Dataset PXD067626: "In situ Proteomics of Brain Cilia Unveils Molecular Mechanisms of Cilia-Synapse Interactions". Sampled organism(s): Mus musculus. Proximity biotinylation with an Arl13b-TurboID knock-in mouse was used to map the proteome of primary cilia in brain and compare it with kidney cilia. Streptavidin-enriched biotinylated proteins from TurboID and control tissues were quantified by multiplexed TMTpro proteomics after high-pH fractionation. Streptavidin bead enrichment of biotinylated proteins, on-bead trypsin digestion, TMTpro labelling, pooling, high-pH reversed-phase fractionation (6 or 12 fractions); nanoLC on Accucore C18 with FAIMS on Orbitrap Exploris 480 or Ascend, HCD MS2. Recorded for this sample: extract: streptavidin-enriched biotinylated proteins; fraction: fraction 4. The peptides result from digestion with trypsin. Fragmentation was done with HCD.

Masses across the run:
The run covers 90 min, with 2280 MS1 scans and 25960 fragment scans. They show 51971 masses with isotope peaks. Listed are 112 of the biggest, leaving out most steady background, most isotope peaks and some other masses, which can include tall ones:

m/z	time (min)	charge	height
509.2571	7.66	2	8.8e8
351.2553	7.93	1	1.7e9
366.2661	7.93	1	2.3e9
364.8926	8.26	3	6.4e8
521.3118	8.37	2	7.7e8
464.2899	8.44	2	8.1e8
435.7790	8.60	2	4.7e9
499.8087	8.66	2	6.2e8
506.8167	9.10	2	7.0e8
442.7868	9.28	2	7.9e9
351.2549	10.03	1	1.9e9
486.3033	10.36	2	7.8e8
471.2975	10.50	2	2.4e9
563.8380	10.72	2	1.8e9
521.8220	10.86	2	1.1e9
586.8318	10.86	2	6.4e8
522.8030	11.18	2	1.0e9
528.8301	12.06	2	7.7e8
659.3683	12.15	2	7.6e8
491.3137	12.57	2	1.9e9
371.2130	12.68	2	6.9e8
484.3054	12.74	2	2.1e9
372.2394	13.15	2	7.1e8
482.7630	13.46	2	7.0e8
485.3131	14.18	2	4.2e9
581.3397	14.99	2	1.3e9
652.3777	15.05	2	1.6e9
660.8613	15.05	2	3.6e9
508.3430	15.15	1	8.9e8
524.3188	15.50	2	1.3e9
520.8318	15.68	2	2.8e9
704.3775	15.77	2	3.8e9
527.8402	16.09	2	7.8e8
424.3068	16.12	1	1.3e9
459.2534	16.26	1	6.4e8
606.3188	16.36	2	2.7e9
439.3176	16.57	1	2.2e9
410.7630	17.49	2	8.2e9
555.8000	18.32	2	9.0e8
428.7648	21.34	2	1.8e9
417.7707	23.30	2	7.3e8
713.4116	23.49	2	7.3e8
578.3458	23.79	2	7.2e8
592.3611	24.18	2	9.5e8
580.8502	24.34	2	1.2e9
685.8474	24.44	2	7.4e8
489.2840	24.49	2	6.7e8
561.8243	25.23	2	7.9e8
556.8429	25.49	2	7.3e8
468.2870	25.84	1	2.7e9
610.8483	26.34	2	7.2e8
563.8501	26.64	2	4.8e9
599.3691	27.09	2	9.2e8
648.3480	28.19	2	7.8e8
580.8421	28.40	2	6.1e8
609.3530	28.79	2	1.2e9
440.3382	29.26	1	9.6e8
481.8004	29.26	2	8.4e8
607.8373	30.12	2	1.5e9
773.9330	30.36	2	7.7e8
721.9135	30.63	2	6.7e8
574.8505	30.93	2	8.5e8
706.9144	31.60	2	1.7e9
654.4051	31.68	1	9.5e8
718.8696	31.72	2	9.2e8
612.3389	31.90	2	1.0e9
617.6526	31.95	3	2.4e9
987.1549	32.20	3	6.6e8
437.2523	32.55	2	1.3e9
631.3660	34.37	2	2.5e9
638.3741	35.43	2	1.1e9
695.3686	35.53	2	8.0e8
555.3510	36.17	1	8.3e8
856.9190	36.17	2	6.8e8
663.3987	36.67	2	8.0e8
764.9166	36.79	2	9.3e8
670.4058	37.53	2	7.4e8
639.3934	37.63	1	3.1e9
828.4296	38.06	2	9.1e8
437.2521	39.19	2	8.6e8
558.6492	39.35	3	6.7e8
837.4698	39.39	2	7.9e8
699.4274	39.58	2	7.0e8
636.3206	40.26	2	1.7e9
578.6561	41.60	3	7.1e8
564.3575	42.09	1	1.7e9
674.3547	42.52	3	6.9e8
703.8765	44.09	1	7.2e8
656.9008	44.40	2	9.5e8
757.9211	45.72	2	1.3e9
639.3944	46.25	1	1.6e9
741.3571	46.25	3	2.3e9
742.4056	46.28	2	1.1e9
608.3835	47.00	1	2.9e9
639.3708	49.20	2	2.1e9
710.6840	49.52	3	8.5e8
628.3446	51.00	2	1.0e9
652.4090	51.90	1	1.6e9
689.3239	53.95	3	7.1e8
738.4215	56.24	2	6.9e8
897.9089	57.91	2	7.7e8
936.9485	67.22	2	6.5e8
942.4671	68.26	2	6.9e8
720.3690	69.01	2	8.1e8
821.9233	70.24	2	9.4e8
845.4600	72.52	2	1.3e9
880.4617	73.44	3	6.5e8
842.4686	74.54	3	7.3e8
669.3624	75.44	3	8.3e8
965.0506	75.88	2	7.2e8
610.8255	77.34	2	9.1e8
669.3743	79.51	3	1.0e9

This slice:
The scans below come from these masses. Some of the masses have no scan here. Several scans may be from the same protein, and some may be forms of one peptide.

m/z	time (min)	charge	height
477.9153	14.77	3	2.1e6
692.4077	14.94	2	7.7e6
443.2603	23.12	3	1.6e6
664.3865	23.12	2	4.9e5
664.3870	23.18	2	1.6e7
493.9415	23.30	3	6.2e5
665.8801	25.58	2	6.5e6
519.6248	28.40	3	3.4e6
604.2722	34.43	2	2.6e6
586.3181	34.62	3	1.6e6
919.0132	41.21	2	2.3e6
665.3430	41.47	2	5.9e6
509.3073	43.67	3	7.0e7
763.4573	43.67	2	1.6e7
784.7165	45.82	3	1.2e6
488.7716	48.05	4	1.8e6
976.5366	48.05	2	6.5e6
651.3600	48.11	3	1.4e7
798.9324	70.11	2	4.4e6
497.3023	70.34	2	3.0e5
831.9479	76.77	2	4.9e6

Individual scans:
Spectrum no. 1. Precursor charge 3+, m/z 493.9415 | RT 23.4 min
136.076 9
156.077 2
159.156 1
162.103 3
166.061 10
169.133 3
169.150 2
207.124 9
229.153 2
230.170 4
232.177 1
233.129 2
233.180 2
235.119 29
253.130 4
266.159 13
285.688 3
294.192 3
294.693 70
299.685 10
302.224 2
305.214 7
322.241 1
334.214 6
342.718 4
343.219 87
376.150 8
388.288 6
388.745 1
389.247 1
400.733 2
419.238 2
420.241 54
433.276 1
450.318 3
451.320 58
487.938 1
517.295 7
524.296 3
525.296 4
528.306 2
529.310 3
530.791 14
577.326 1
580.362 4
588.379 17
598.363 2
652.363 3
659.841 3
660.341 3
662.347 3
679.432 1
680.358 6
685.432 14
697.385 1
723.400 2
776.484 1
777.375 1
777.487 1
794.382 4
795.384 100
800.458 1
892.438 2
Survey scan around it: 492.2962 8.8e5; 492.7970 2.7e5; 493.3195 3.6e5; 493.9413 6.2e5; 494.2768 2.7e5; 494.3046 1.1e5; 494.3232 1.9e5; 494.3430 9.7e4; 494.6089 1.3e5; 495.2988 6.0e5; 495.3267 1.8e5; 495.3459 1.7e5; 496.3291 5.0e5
Peak identities: 451.32 y1 +K(+304.21), 588.38 y2 +H, 294.69 y2^2, 685.43 y3 +P, 343.22 y3^2, 800.46 y4 +D, 400.73 y4^2, 530.79 y6^2 +PY, 420.24 b1 +(+304.21)-D, 517.30 b2 +P, 680.36 b3 +Y, 795.38 b4 +D, 892.44 b5 +P, 662.35 b3-H2O, 777.38 b4-H2O, 652.36 a3, 487.94 parent-H2O^3, 207.12 int. PH-CO, 235.12 int. PH, 376.15 int. PYD, 136.08 Y immonium, 305.21 tag ion
Peptide: (+304.21)-DPYDPHK(+304.21) (very strong)

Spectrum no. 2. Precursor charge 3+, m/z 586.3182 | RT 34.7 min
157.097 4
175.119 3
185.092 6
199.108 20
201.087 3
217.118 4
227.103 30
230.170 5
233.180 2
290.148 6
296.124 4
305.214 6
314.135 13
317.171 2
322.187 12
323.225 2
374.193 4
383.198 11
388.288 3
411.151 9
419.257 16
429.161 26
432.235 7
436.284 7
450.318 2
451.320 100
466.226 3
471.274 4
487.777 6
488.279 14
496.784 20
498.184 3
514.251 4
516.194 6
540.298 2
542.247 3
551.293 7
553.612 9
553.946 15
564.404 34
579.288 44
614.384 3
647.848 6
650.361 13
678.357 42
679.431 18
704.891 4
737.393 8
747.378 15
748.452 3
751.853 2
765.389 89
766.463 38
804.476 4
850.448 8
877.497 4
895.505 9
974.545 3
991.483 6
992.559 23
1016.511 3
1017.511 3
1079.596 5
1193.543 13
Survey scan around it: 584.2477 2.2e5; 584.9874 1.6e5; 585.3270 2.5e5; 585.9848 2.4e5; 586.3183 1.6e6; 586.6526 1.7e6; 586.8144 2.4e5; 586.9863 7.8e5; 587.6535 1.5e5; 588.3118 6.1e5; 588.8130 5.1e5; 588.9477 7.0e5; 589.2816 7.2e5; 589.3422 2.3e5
Peak identities: 451.32 y1 +K(+304.21), 564.40 y2 +I, 679.43 y3 +D, 766.46 y4 +S, 895.51 y5 +E, 992.56 y6 +P, 496.78 y6^2, 1079.60 y7 +S, 540.30 y7^2, 419.26 b1 +(+304.21)-N, 579.29 b2 +C(+57.02), 678.36 b3 +V, 765.39 b4 +S, 991.48 b6 +PE, 1193.54 b8 +SD, 748.45 y4-H2O, 877.50 y5-H2O, 974.55 y6-H2O, 487.78 y6-H2O^2, 747.38 b4-H2O, 551.29 a2, 650.36 a3, 737.39 a4, 157.10 int. SP-CO, 185.09 int. SP, 199.11 int. PE-CO, 227.10 int. PE, 296.12 int. SPE-H2O, 314.14 int. SPE, 429.16 int. PESD, 542.25 int. PESDI, 305.21 tag ion
Peptide: (+304.21)-NC(+57.02)VSPESDIK(+304.21) (very strong)

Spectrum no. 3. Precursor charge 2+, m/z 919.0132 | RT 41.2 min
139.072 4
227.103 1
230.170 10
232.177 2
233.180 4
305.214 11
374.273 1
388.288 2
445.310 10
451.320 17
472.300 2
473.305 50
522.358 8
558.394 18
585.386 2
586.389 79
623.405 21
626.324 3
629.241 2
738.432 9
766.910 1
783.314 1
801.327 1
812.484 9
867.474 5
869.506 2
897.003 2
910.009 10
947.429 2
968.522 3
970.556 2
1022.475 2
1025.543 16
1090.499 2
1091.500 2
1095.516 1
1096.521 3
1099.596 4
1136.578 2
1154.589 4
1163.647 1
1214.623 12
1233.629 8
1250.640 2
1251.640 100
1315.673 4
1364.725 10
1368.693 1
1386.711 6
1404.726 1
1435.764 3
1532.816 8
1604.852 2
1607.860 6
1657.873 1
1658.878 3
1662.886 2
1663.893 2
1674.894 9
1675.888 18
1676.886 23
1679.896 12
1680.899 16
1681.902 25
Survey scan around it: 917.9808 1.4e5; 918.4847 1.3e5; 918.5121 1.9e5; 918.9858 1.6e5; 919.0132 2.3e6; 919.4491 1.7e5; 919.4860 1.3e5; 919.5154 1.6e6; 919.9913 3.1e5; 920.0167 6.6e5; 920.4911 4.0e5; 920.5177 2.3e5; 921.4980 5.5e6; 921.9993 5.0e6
Peak identities: 451.32 y1 +K(+304.21), 522.36 y2 +A, 623.41 y3 +T, 738.43 y4 +D, 867.47 y5 +E, 968.52 y6 +T, 1025.54 y7 +G, 1154.59 y8 +E, 1251.64 y9 +P, 626.32 y9^2, 1364.73 y10 +L, 1435.76 y11 +A, 473.31 b2 +(+304.21)-PA, 586.39 b3 +L, 812.48 b5 +PE, 869.51 b6 +G, 970.56 b7 +T, 1099.60 b8 +E, 1214.62 b9 +D, 1315.67 b10 +T, 1386.71 b11 +A, 1136.58 y8-H2O, 1233.63 y9-H2O, 1368.69 b11-H2O, 374.27 a1, 445.31 a2, 558.39 a3, 910.01 parent-H2O^2, 227.10 int. PE, 629.24 int. PEGTED, 305.21 tag ion
Peptide: (+304.21)-PALPEGTEDTAK(+304.21) (very strong)

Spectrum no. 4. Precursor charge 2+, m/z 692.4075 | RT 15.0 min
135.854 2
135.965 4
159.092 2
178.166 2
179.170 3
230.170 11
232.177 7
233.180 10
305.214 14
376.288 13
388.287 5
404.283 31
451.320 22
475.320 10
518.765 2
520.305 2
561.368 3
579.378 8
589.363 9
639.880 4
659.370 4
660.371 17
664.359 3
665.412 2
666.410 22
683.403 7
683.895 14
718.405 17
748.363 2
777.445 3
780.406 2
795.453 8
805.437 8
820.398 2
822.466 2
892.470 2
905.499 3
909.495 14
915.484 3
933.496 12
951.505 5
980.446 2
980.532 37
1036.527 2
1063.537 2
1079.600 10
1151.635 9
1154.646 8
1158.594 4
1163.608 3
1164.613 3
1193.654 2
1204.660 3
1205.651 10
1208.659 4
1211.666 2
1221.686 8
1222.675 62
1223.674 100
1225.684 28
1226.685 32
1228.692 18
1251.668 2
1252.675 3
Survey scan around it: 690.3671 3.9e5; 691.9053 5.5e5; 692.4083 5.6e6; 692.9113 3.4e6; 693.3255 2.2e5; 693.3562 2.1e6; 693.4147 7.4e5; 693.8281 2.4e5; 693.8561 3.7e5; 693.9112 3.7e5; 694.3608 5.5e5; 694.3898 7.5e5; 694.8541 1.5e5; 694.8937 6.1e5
Peak identities: 451.32 y1 +K(+304.21), 579.38 y2 +Q, 666.41 y3 +S, 795.45 y4 +E, 909.50 y5 +N, 980.53 y6 +A, 404.28 b1 +(+304.21)-V, 475.32 b2 +A, 589.36 b3 +N, 718.41 b4 +E, 805.44 b5 +S, 933.50 b6 +Q, 777.45 y4-H2O, 892.47 y5-NH3, 915.48 b6-H2O, 376.29 a1, 561.37 a3, 905.50 a6, 683.40 parent-H2O^2, 683.90 parent-NH3^2, 305.21 tag ion
Peptide: (+304.21)-VANESQK(+304.21) (very strong)

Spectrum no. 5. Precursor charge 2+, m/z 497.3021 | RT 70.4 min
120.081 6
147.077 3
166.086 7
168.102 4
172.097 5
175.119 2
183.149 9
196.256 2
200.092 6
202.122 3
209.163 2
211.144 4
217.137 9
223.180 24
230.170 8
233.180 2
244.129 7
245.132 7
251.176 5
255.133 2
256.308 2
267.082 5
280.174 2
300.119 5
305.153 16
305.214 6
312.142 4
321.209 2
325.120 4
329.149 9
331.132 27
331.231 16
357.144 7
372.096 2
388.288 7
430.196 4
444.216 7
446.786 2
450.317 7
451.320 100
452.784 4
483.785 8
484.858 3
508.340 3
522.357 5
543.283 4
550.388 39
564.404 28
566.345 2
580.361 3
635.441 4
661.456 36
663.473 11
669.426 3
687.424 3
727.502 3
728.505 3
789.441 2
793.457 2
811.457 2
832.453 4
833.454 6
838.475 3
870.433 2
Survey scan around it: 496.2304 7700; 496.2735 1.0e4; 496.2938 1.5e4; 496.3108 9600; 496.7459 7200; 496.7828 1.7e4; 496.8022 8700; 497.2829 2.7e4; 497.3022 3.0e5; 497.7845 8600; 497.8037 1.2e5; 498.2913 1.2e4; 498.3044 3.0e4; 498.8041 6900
Peak identities: no ion series assigned
Peptide: unidentified

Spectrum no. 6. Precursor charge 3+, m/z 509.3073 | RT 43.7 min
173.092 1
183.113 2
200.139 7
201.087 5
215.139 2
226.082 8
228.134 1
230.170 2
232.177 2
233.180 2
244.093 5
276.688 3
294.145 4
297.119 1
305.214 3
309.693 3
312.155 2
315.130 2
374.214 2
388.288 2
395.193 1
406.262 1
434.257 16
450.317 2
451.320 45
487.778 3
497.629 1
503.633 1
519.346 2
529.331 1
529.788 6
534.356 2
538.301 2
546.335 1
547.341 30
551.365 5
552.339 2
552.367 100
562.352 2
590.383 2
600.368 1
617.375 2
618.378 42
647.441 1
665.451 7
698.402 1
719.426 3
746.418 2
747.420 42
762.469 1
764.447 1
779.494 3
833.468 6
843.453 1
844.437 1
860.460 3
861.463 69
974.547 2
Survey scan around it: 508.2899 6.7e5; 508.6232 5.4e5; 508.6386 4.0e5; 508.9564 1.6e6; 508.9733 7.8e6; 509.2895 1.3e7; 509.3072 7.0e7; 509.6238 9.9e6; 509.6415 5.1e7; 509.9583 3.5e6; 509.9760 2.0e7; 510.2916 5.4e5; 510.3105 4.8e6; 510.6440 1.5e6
Peak identities: 451.32 y1 +K(+304.21), 552.37 y2 +T, 276.69 y2^2, 665.45 y3 +I, 779.49 y4 +N, 434.26 b1 +(+304.21)-E, 547.34 b2 +I, 618.38 b3 +A, 747.42 b4 +E, 861.46 b5 +N, 974.55 b6 +I, 534.36 y2-H2O, 647.44 y3-H2O, 762.47 y4-NH3, 529.33 b2-H2O, 600.37 b3-H2O, 843.45 b5-H2O, 844.44 b5-NH3, 406.26 a1, 519.35 a2, 590.38 a3, 719.43 a4, 833.47 a5, 503.63 parent-NH3^3, 173.09 int. AE-CO, 200.14 int. NI-CO, 201.09 int. AE, 215.14 int. IT, 226.08 int. EN-H2O, 228.13 int. NI, 244.09 int. EN, 297.12 int. AEN-H2O, 315.13 int. AEN, 305.21 tag ion
Peptide: (+304.21)-EIAENITK(+304.21) (very strong)

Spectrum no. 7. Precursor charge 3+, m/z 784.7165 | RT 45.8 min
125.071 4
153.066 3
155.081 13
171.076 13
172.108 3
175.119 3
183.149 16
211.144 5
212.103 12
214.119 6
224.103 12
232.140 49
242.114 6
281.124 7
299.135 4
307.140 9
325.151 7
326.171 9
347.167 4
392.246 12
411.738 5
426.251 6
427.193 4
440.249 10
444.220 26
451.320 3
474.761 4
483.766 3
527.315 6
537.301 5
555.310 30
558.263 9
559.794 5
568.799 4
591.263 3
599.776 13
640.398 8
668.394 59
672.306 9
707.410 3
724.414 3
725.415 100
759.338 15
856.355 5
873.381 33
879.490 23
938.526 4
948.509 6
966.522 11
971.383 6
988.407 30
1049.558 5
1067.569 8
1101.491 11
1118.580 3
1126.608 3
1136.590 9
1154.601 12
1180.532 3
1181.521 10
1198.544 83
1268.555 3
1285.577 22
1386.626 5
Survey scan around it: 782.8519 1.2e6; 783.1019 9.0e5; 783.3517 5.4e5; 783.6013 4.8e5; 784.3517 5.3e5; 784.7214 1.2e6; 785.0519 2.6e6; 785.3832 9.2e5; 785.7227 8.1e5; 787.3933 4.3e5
Peak identities: 175.12 y1 +R, 232.14 y2 +G, 347.17 y3 +N(+0.98), 444.22 y4 +P, 558.26 y5 +N, 672.31 y6 +N, 759.34 y7 +S, 873.38 y8 +N, 988.41 y9 +D, 1101.49 y10 +L, 1198.54 y11 +P, 599.78 y11^2, 1285.58 y12 +S, 1386.63 y13 +T, 392.25 b1 +(+304.21)-S, 555.31 b2 +Y, 668.39 b3 +L, 725.42 b4 +G, 879.49 b6 +PG, 966.52 b7 +S, 1067.57 b8 +T, 1154.60 b9 +S, 427.19 y4-NH3, 856.36 y8-NH3, 971.38 y9-NH3, 1180.53 y11-H2O, 1181.52 y11-NH3, 591.26 y11-NH3^2, 1268.56 y12-NH3, 537.30 b2-H2O, 707.41 b4-H2O, 948.51 b7-H2O, 1049.56 b8-H2O, 1136.59 b9-H2O, 527.32 a2, 640.40 a3, 938.53 a7, 1126.61 a9, 155.08 int. GP, 183.15 int. PL-CO, 211.14 int. PL, 212.10 int. NP, 224.10 int. PGS-H2O, 242.11 int. PGS, 299.14 int. GPGS, 326.17 int. PLD
Peptide: (+304.21)-SYLGPGSTSPLDNSNNPN(+0.98)GR (very strong)

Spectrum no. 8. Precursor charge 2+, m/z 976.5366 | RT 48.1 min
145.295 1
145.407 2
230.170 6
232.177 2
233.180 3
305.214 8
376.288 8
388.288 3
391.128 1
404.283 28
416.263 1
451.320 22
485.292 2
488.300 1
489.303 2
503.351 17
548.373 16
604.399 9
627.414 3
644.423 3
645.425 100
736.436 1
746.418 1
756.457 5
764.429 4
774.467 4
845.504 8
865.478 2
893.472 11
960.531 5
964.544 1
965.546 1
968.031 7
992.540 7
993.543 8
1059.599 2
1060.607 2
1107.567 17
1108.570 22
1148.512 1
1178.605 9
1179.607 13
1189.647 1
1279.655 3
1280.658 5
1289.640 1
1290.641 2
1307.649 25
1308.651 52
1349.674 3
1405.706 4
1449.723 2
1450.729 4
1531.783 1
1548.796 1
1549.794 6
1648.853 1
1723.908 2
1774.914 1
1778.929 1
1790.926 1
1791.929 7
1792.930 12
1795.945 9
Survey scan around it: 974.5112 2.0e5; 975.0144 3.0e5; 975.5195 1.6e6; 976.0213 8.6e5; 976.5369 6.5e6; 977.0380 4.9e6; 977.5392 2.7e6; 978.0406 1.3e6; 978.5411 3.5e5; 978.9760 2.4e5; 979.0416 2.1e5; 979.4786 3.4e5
Peak identities: 451.32 y1 +K(+304.21), 548.37 y2 +P, 645.43 y3 +P, 774.47 y4 +E, 845.50 y5 +A, 960.53 y6 +D, 1059.60 y7 +V, 1449.72 y10 +TC(+57.02)E, 1548.80 y11 +V, 404.28 b1 +(+304.21)-V, 503.35 b2 +V, 604.40 b3 +T, 764.43 b4 +C(+57.02), 893.47 b5 +E, 992.54 b6 +V, 1107.57 b7 +D, 1178.61 b8 +A, 1307.65 b9 +E, 627.41 y3-H2O, 756.46 y4-H2O, 746.42 b4-H2O, 1289.64 b9-H2O, 376.29 a1, 736.44 a4, 865.48 a5, 964.54 a6, 1279.66 a9, 968.03 parent-NH3^2, 391.13 int. TC(+57.02)E, 305.21 tag ion, 965.55 a6+i, 993.54 b6+i, 1060.61 y7+i, 1108.57 b7+i
Peptide: (+304.21)-VVTC(+57.02)EVDAEPPK(+304.21) (very strong)

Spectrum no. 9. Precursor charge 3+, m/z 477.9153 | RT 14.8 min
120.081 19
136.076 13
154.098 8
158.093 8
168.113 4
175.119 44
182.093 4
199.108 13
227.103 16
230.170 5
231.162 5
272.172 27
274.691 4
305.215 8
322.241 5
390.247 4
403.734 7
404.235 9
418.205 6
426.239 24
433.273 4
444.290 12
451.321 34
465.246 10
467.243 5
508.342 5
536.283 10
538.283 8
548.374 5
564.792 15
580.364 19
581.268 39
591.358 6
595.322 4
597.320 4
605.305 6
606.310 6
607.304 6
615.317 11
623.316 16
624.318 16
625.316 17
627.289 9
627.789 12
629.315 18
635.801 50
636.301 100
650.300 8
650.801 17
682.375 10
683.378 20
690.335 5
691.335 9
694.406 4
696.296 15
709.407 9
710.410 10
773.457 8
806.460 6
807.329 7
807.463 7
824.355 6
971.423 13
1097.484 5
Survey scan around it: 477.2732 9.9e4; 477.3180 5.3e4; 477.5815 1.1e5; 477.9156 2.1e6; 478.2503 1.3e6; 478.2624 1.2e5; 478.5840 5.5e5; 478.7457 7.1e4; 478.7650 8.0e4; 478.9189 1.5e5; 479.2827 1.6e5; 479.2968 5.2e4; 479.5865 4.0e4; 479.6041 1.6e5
Peak identities: 175.12 y1 +R, 418.21 y3 +NE, 581.27 y4 +Y, 696.30 y5 +D, 824.36 y6 +Q, 971.42 y7 +F, 231.16 b1^2 +(+304.21)-R, 426.24 b4^2 +FQD, 564.79 b6^2 +YN, 629.32 b7^2 +E, 158.09 y1-NH3, 807.33 y6-NH3, 591.36 b2-NH3, 120.08 F immonium, 136.08 Y immonium, 305.22 tag ion
Peptide: (+304.21)-RFQDYNER (very strong)

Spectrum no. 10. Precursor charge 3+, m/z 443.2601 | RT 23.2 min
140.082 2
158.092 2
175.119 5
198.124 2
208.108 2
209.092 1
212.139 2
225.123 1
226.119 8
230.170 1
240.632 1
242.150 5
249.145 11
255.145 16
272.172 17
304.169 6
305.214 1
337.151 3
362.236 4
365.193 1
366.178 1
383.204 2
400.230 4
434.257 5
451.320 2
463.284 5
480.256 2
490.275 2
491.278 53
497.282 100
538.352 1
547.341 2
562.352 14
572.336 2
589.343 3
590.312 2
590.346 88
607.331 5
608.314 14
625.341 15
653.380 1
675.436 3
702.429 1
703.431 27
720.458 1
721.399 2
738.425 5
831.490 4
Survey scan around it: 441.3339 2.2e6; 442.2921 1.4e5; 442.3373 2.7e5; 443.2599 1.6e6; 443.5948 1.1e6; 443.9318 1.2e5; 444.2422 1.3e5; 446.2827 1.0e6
Peak identities: 175.12 y1 +R, 272.17 y2 +P, 400.23 y3 +Q, 497.28 y4 +P, 249.15 y4^2, 625.34 y5 +Q, 738.43 y6 +L, 362.24 b1 +(+304.21)-G, 491.28 b2 +E, 590.35 b3 +V, 703.43 b4 +L, 831.49 b5 +Q, 158.09 y1-NH3, 255.15 y2-NH3, 383.20 y3-NH3, 480.26 y4-NH3, 240.63 y4-NH3^2, 608.31 y5-NH3, 721.40 y6-NH3, 572.34 b3-H2O, 463.28 a2, 562.35 a3, 675.44 a4, 198.12 int. QP-CO, 226.12 int. QP, 242.15 int. LQ, 305.21 tag ion
Peptide: (+304.21)-GEVLQPQPR (very strong)

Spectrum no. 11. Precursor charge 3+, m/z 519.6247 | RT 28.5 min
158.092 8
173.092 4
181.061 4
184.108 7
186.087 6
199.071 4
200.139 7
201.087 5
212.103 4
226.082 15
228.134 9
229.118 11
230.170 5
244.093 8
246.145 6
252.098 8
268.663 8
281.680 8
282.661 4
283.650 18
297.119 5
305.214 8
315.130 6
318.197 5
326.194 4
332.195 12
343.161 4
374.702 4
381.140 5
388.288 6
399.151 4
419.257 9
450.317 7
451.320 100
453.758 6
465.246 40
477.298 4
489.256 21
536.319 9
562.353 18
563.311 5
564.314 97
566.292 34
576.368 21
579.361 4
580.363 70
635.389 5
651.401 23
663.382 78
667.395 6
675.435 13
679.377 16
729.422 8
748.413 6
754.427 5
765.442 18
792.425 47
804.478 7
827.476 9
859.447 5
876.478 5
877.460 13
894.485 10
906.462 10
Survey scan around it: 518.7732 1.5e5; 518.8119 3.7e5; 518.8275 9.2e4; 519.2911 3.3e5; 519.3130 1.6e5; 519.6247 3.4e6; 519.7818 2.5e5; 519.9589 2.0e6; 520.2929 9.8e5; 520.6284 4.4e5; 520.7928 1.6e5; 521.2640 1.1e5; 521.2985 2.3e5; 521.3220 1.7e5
Peak identities: 451.32 y1 +K(+304.21), 580.36 y2 +E, 651.40 y3 +A, 765.44 y4 +N, 894.49 y5 +E, 465.25 b1 +(+304.21)-C(+57.02), 564.31 b2 +V, 663.38 b3 +V, 792.43 b4 +E, 906.46 b5 +N, 562.35 y2-H2O, 281.68 y2-H2O^2, 748.41 y4-NH3, 876.48 y5-H2O, 877.46 y5-NH3, 536.32 a2, 635.39 a3, 158.09 int. NA-CO, 173.09 int. AE-CO, 186.09 int. NA, 201.09 int. AE, 226.08 int. EN-H2O, 229.12 int. VE, 244.09 int. EN, 297.12 int. ENA-H2O, 315.13 int. ENA, 343.16 int. VEN, 305.21 tag ion
Peptide: (+304.21)-C(+57.02)VVENAEK(+304.21) (very strong)

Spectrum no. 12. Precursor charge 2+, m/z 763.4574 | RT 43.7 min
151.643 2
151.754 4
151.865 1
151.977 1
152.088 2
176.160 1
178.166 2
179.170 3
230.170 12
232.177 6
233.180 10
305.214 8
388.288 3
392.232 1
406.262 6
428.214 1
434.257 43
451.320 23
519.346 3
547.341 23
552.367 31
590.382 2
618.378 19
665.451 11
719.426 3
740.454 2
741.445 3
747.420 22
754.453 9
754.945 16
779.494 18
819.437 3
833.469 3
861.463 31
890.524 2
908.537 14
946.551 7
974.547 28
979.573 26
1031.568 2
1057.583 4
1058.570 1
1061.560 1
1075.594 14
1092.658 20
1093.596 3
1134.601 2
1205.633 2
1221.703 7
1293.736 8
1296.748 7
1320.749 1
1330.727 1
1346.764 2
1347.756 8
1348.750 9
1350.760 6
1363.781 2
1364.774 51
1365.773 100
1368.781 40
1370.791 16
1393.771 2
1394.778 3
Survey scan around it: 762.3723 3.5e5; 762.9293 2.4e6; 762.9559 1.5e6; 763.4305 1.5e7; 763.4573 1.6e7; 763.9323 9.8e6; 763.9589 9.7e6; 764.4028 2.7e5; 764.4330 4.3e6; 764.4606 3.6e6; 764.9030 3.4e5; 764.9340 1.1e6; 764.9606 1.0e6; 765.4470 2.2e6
The same neutral mass as scan 6, at another charge and at about the same time. Recurring here: that scan's b3, b4, b5, b6, y1, y2, y3 and y4.
Peak identities: 451.32 y1 +K(+304.21), 552.37 y2 +T, 665.45 y3 +I, 779.49 y4 +N, 908.54 y5 +E, 979.57 y6 +A, 1092.66 y7 +I, 434.26 b1 +(+304.21)-E, 547.34 b2 +I, 618.38 b3 +A, 747.42 b4 +E, 861.46 b5 +N, 974.55 b6 +I, 1075.59 b7 +T, 890.52 y5-H2O, 1057.58 b7-H2O, 1058.57 b7-NH3, 406.26 a1, 519.35 a2, 590.38 a3, 719.43 a4, 833.47 a5, 946.55 a6, 754.45 parent-H2O^2, 754.95 parent-NH3^2, 428.21 int. IAEN, 305.21 tag ion
Peptide: (+304.21)-EIAENITK(+304.21) (very strong)

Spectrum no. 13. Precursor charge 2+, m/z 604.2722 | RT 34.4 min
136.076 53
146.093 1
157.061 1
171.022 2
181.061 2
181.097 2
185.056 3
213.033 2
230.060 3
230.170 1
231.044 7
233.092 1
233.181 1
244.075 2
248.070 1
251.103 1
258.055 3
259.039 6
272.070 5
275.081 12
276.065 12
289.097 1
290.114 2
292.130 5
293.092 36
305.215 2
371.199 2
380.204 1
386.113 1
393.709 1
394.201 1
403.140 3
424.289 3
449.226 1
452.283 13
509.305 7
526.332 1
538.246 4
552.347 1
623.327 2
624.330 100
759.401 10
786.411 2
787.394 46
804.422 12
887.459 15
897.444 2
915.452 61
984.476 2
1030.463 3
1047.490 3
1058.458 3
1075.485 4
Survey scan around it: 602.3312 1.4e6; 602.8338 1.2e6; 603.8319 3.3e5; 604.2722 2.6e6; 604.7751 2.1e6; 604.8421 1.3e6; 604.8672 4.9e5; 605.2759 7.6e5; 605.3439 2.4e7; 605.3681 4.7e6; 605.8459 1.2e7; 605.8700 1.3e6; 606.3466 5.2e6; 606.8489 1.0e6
Peak identities: 293.09 y2 +C(+57.02)N, 452.28 b1 +(+304.21)-F, 509.31 b2 +G, 624.33 b3 +D, 787.39 b4 +Y, 915.45 b5 +Q, 1075.49 b6 +C(+57.02), 275.08 y2-H2O, 276.07 y2-NH3, 403.14 y3-H2O, 897.44 b5-H2O, 1058.46 b6-NH3, 424.29 a1, 759.40 a4, 887.46 a5, 1047.49 a6, 289.10 int. QC(+57.02), 292.13 int. YQ, 136.08 Y immonium, 305.22 tag ion
Peptide: (+304.21)-FGDYQC(+57.02)N (very strong)

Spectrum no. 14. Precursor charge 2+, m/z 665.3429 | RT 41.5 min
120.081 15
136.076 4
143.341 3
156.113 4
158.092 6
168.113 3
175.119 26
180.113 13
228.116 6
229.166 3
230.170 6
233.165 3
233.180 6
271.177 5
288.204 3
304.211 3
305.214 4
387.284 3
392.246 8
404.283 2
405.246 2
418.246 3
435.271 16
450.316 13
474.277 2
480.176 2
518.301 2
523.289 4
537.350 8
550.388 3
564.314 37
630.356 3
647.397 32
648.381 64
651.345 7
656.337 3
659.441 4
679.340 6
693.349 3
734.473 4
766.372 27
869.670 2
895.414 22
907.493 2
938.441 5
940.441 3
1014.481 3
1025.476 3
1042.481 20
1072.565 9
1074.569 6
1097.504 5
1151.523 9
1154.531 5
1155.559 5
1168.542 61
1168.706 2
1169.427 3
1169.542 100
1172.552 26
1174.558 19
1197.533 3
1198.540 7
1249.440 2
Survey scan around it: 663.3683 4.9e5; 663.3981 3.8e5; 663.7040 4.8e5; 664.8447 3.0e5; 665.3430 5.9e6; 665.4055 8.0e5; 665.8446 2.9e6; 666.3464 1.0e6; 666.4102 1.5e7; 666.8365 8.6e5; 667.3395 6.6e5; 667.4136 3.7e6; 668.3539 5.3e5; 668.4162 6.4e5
Peak identities: 175.12 y1 +R, 288.20 y2 +I, 435.27 y3 +F, 564.31 y4 +E, 679.34 y5 +D, 938.44 y7 +MQ, 392.25 b1 +(+304.21)-S, 523.29 b2 +M, 651.35 b3 +Q, 766.37 b4 +D, 895.41 b5 +E, 1042.48 b6 +F, 1155.56 b7 +I, 158.09 y1-NH3, 271.18 y2-NH3, 418.25 y3-NH3, 656.34 parent-H2O^2, 120.08 F immonium, 305.21 tag ion
Peptide: (+304.21)-SMQDEFIR (very strong)

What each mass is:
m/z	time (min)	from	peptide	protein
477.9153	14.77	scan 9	(+304.21)-RFQDYNER	Cul9
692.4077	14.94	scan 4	(+304.21)-VANESQK(+304.21)	Exoc1
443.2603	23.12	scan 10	(+304.21)-GEVLQPQPR	Comtd1
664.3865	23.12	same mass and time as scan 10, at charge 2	(+304.21)-GEVLQPQPR	Comtd1
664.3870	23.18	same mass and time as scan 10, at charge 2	(+304.21)-GEVLQPQPR	Comtd1
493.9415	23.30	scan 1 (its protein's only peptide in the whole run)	(+304.21)-DPYDPHK(+304.21)	Irf3 (rests on one peptide)
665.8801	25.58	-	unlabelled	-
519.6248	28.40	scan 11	(+304.21)-C(+57.02)VVENAEK(+304.21)	Slc6a17
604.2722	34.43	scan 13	(+304.21)-FGDYQC(+57.02)N	Rars1
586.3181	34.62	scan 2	(+304.21)-NC(+57.02)VSPESDIK(+304.21)	Slc22a23
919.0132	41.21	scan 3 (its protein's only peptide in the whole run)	(+304.21)-PALPEGTEDTAK(+304.21)	Gsn (rests on one peptide)
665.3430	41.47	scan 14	(+304.21)-SMQDEFIR	Exoc1
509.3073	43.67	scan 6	(+304.21)-EIAENITK(+304.21)	Rars1
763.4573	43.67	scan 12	(+304.21)-EIAENITK(+304.21)	Rars1
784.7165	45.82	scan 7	(+304.21)-SYLGPGSTSPLDNSNNPN(+0.98)GR	Slc6a17
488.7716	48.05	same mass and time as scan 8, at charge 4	(+304.21)-VVTC(+57.02)EVDAEPPK(+304.21)	Comtd1
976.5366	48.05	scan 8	(+304.21)-VVTC(+57.02)EVDAEPPK(+304.21)	Comtd1
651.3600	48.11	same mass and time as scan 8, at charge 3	(+304.21)-VVTC(+57.02)EVDAEPPK(+304.21)	Comtd1
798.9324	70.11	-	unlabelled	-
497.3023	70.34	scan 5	unlabelled	-
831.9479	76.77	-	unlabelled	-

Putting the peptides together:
- Scans 4 and 14: 2 peptides of Exocyst complex component 1 (Exoc1, Q8R3S6). These scans cover residues 716-722 and 849-856 of its 894 residues.
- Scans 6, 12 and 13: 2 peptides of Arginine--tRNA ligase, cytoplasmic (Rars1, Q9D0I9). These scans cover residues 110-116 and 136-143 of its 660 residues.
- Scans 7 and 11: 2 peptides of Sodium-dependent neutral amino acid transporter SLC6A17 (Slc6a17, Q8BJI1). These scans cover residues 366-373 and 693-712 of its 727 residues.
- Scans 8 and 10: 2 peptides of Catechol O-methyltransferase domain-containing protein 1 (Comtd1, Q8BIG7). These scans cover residues 130-141 and 217-225 of its 262 residues.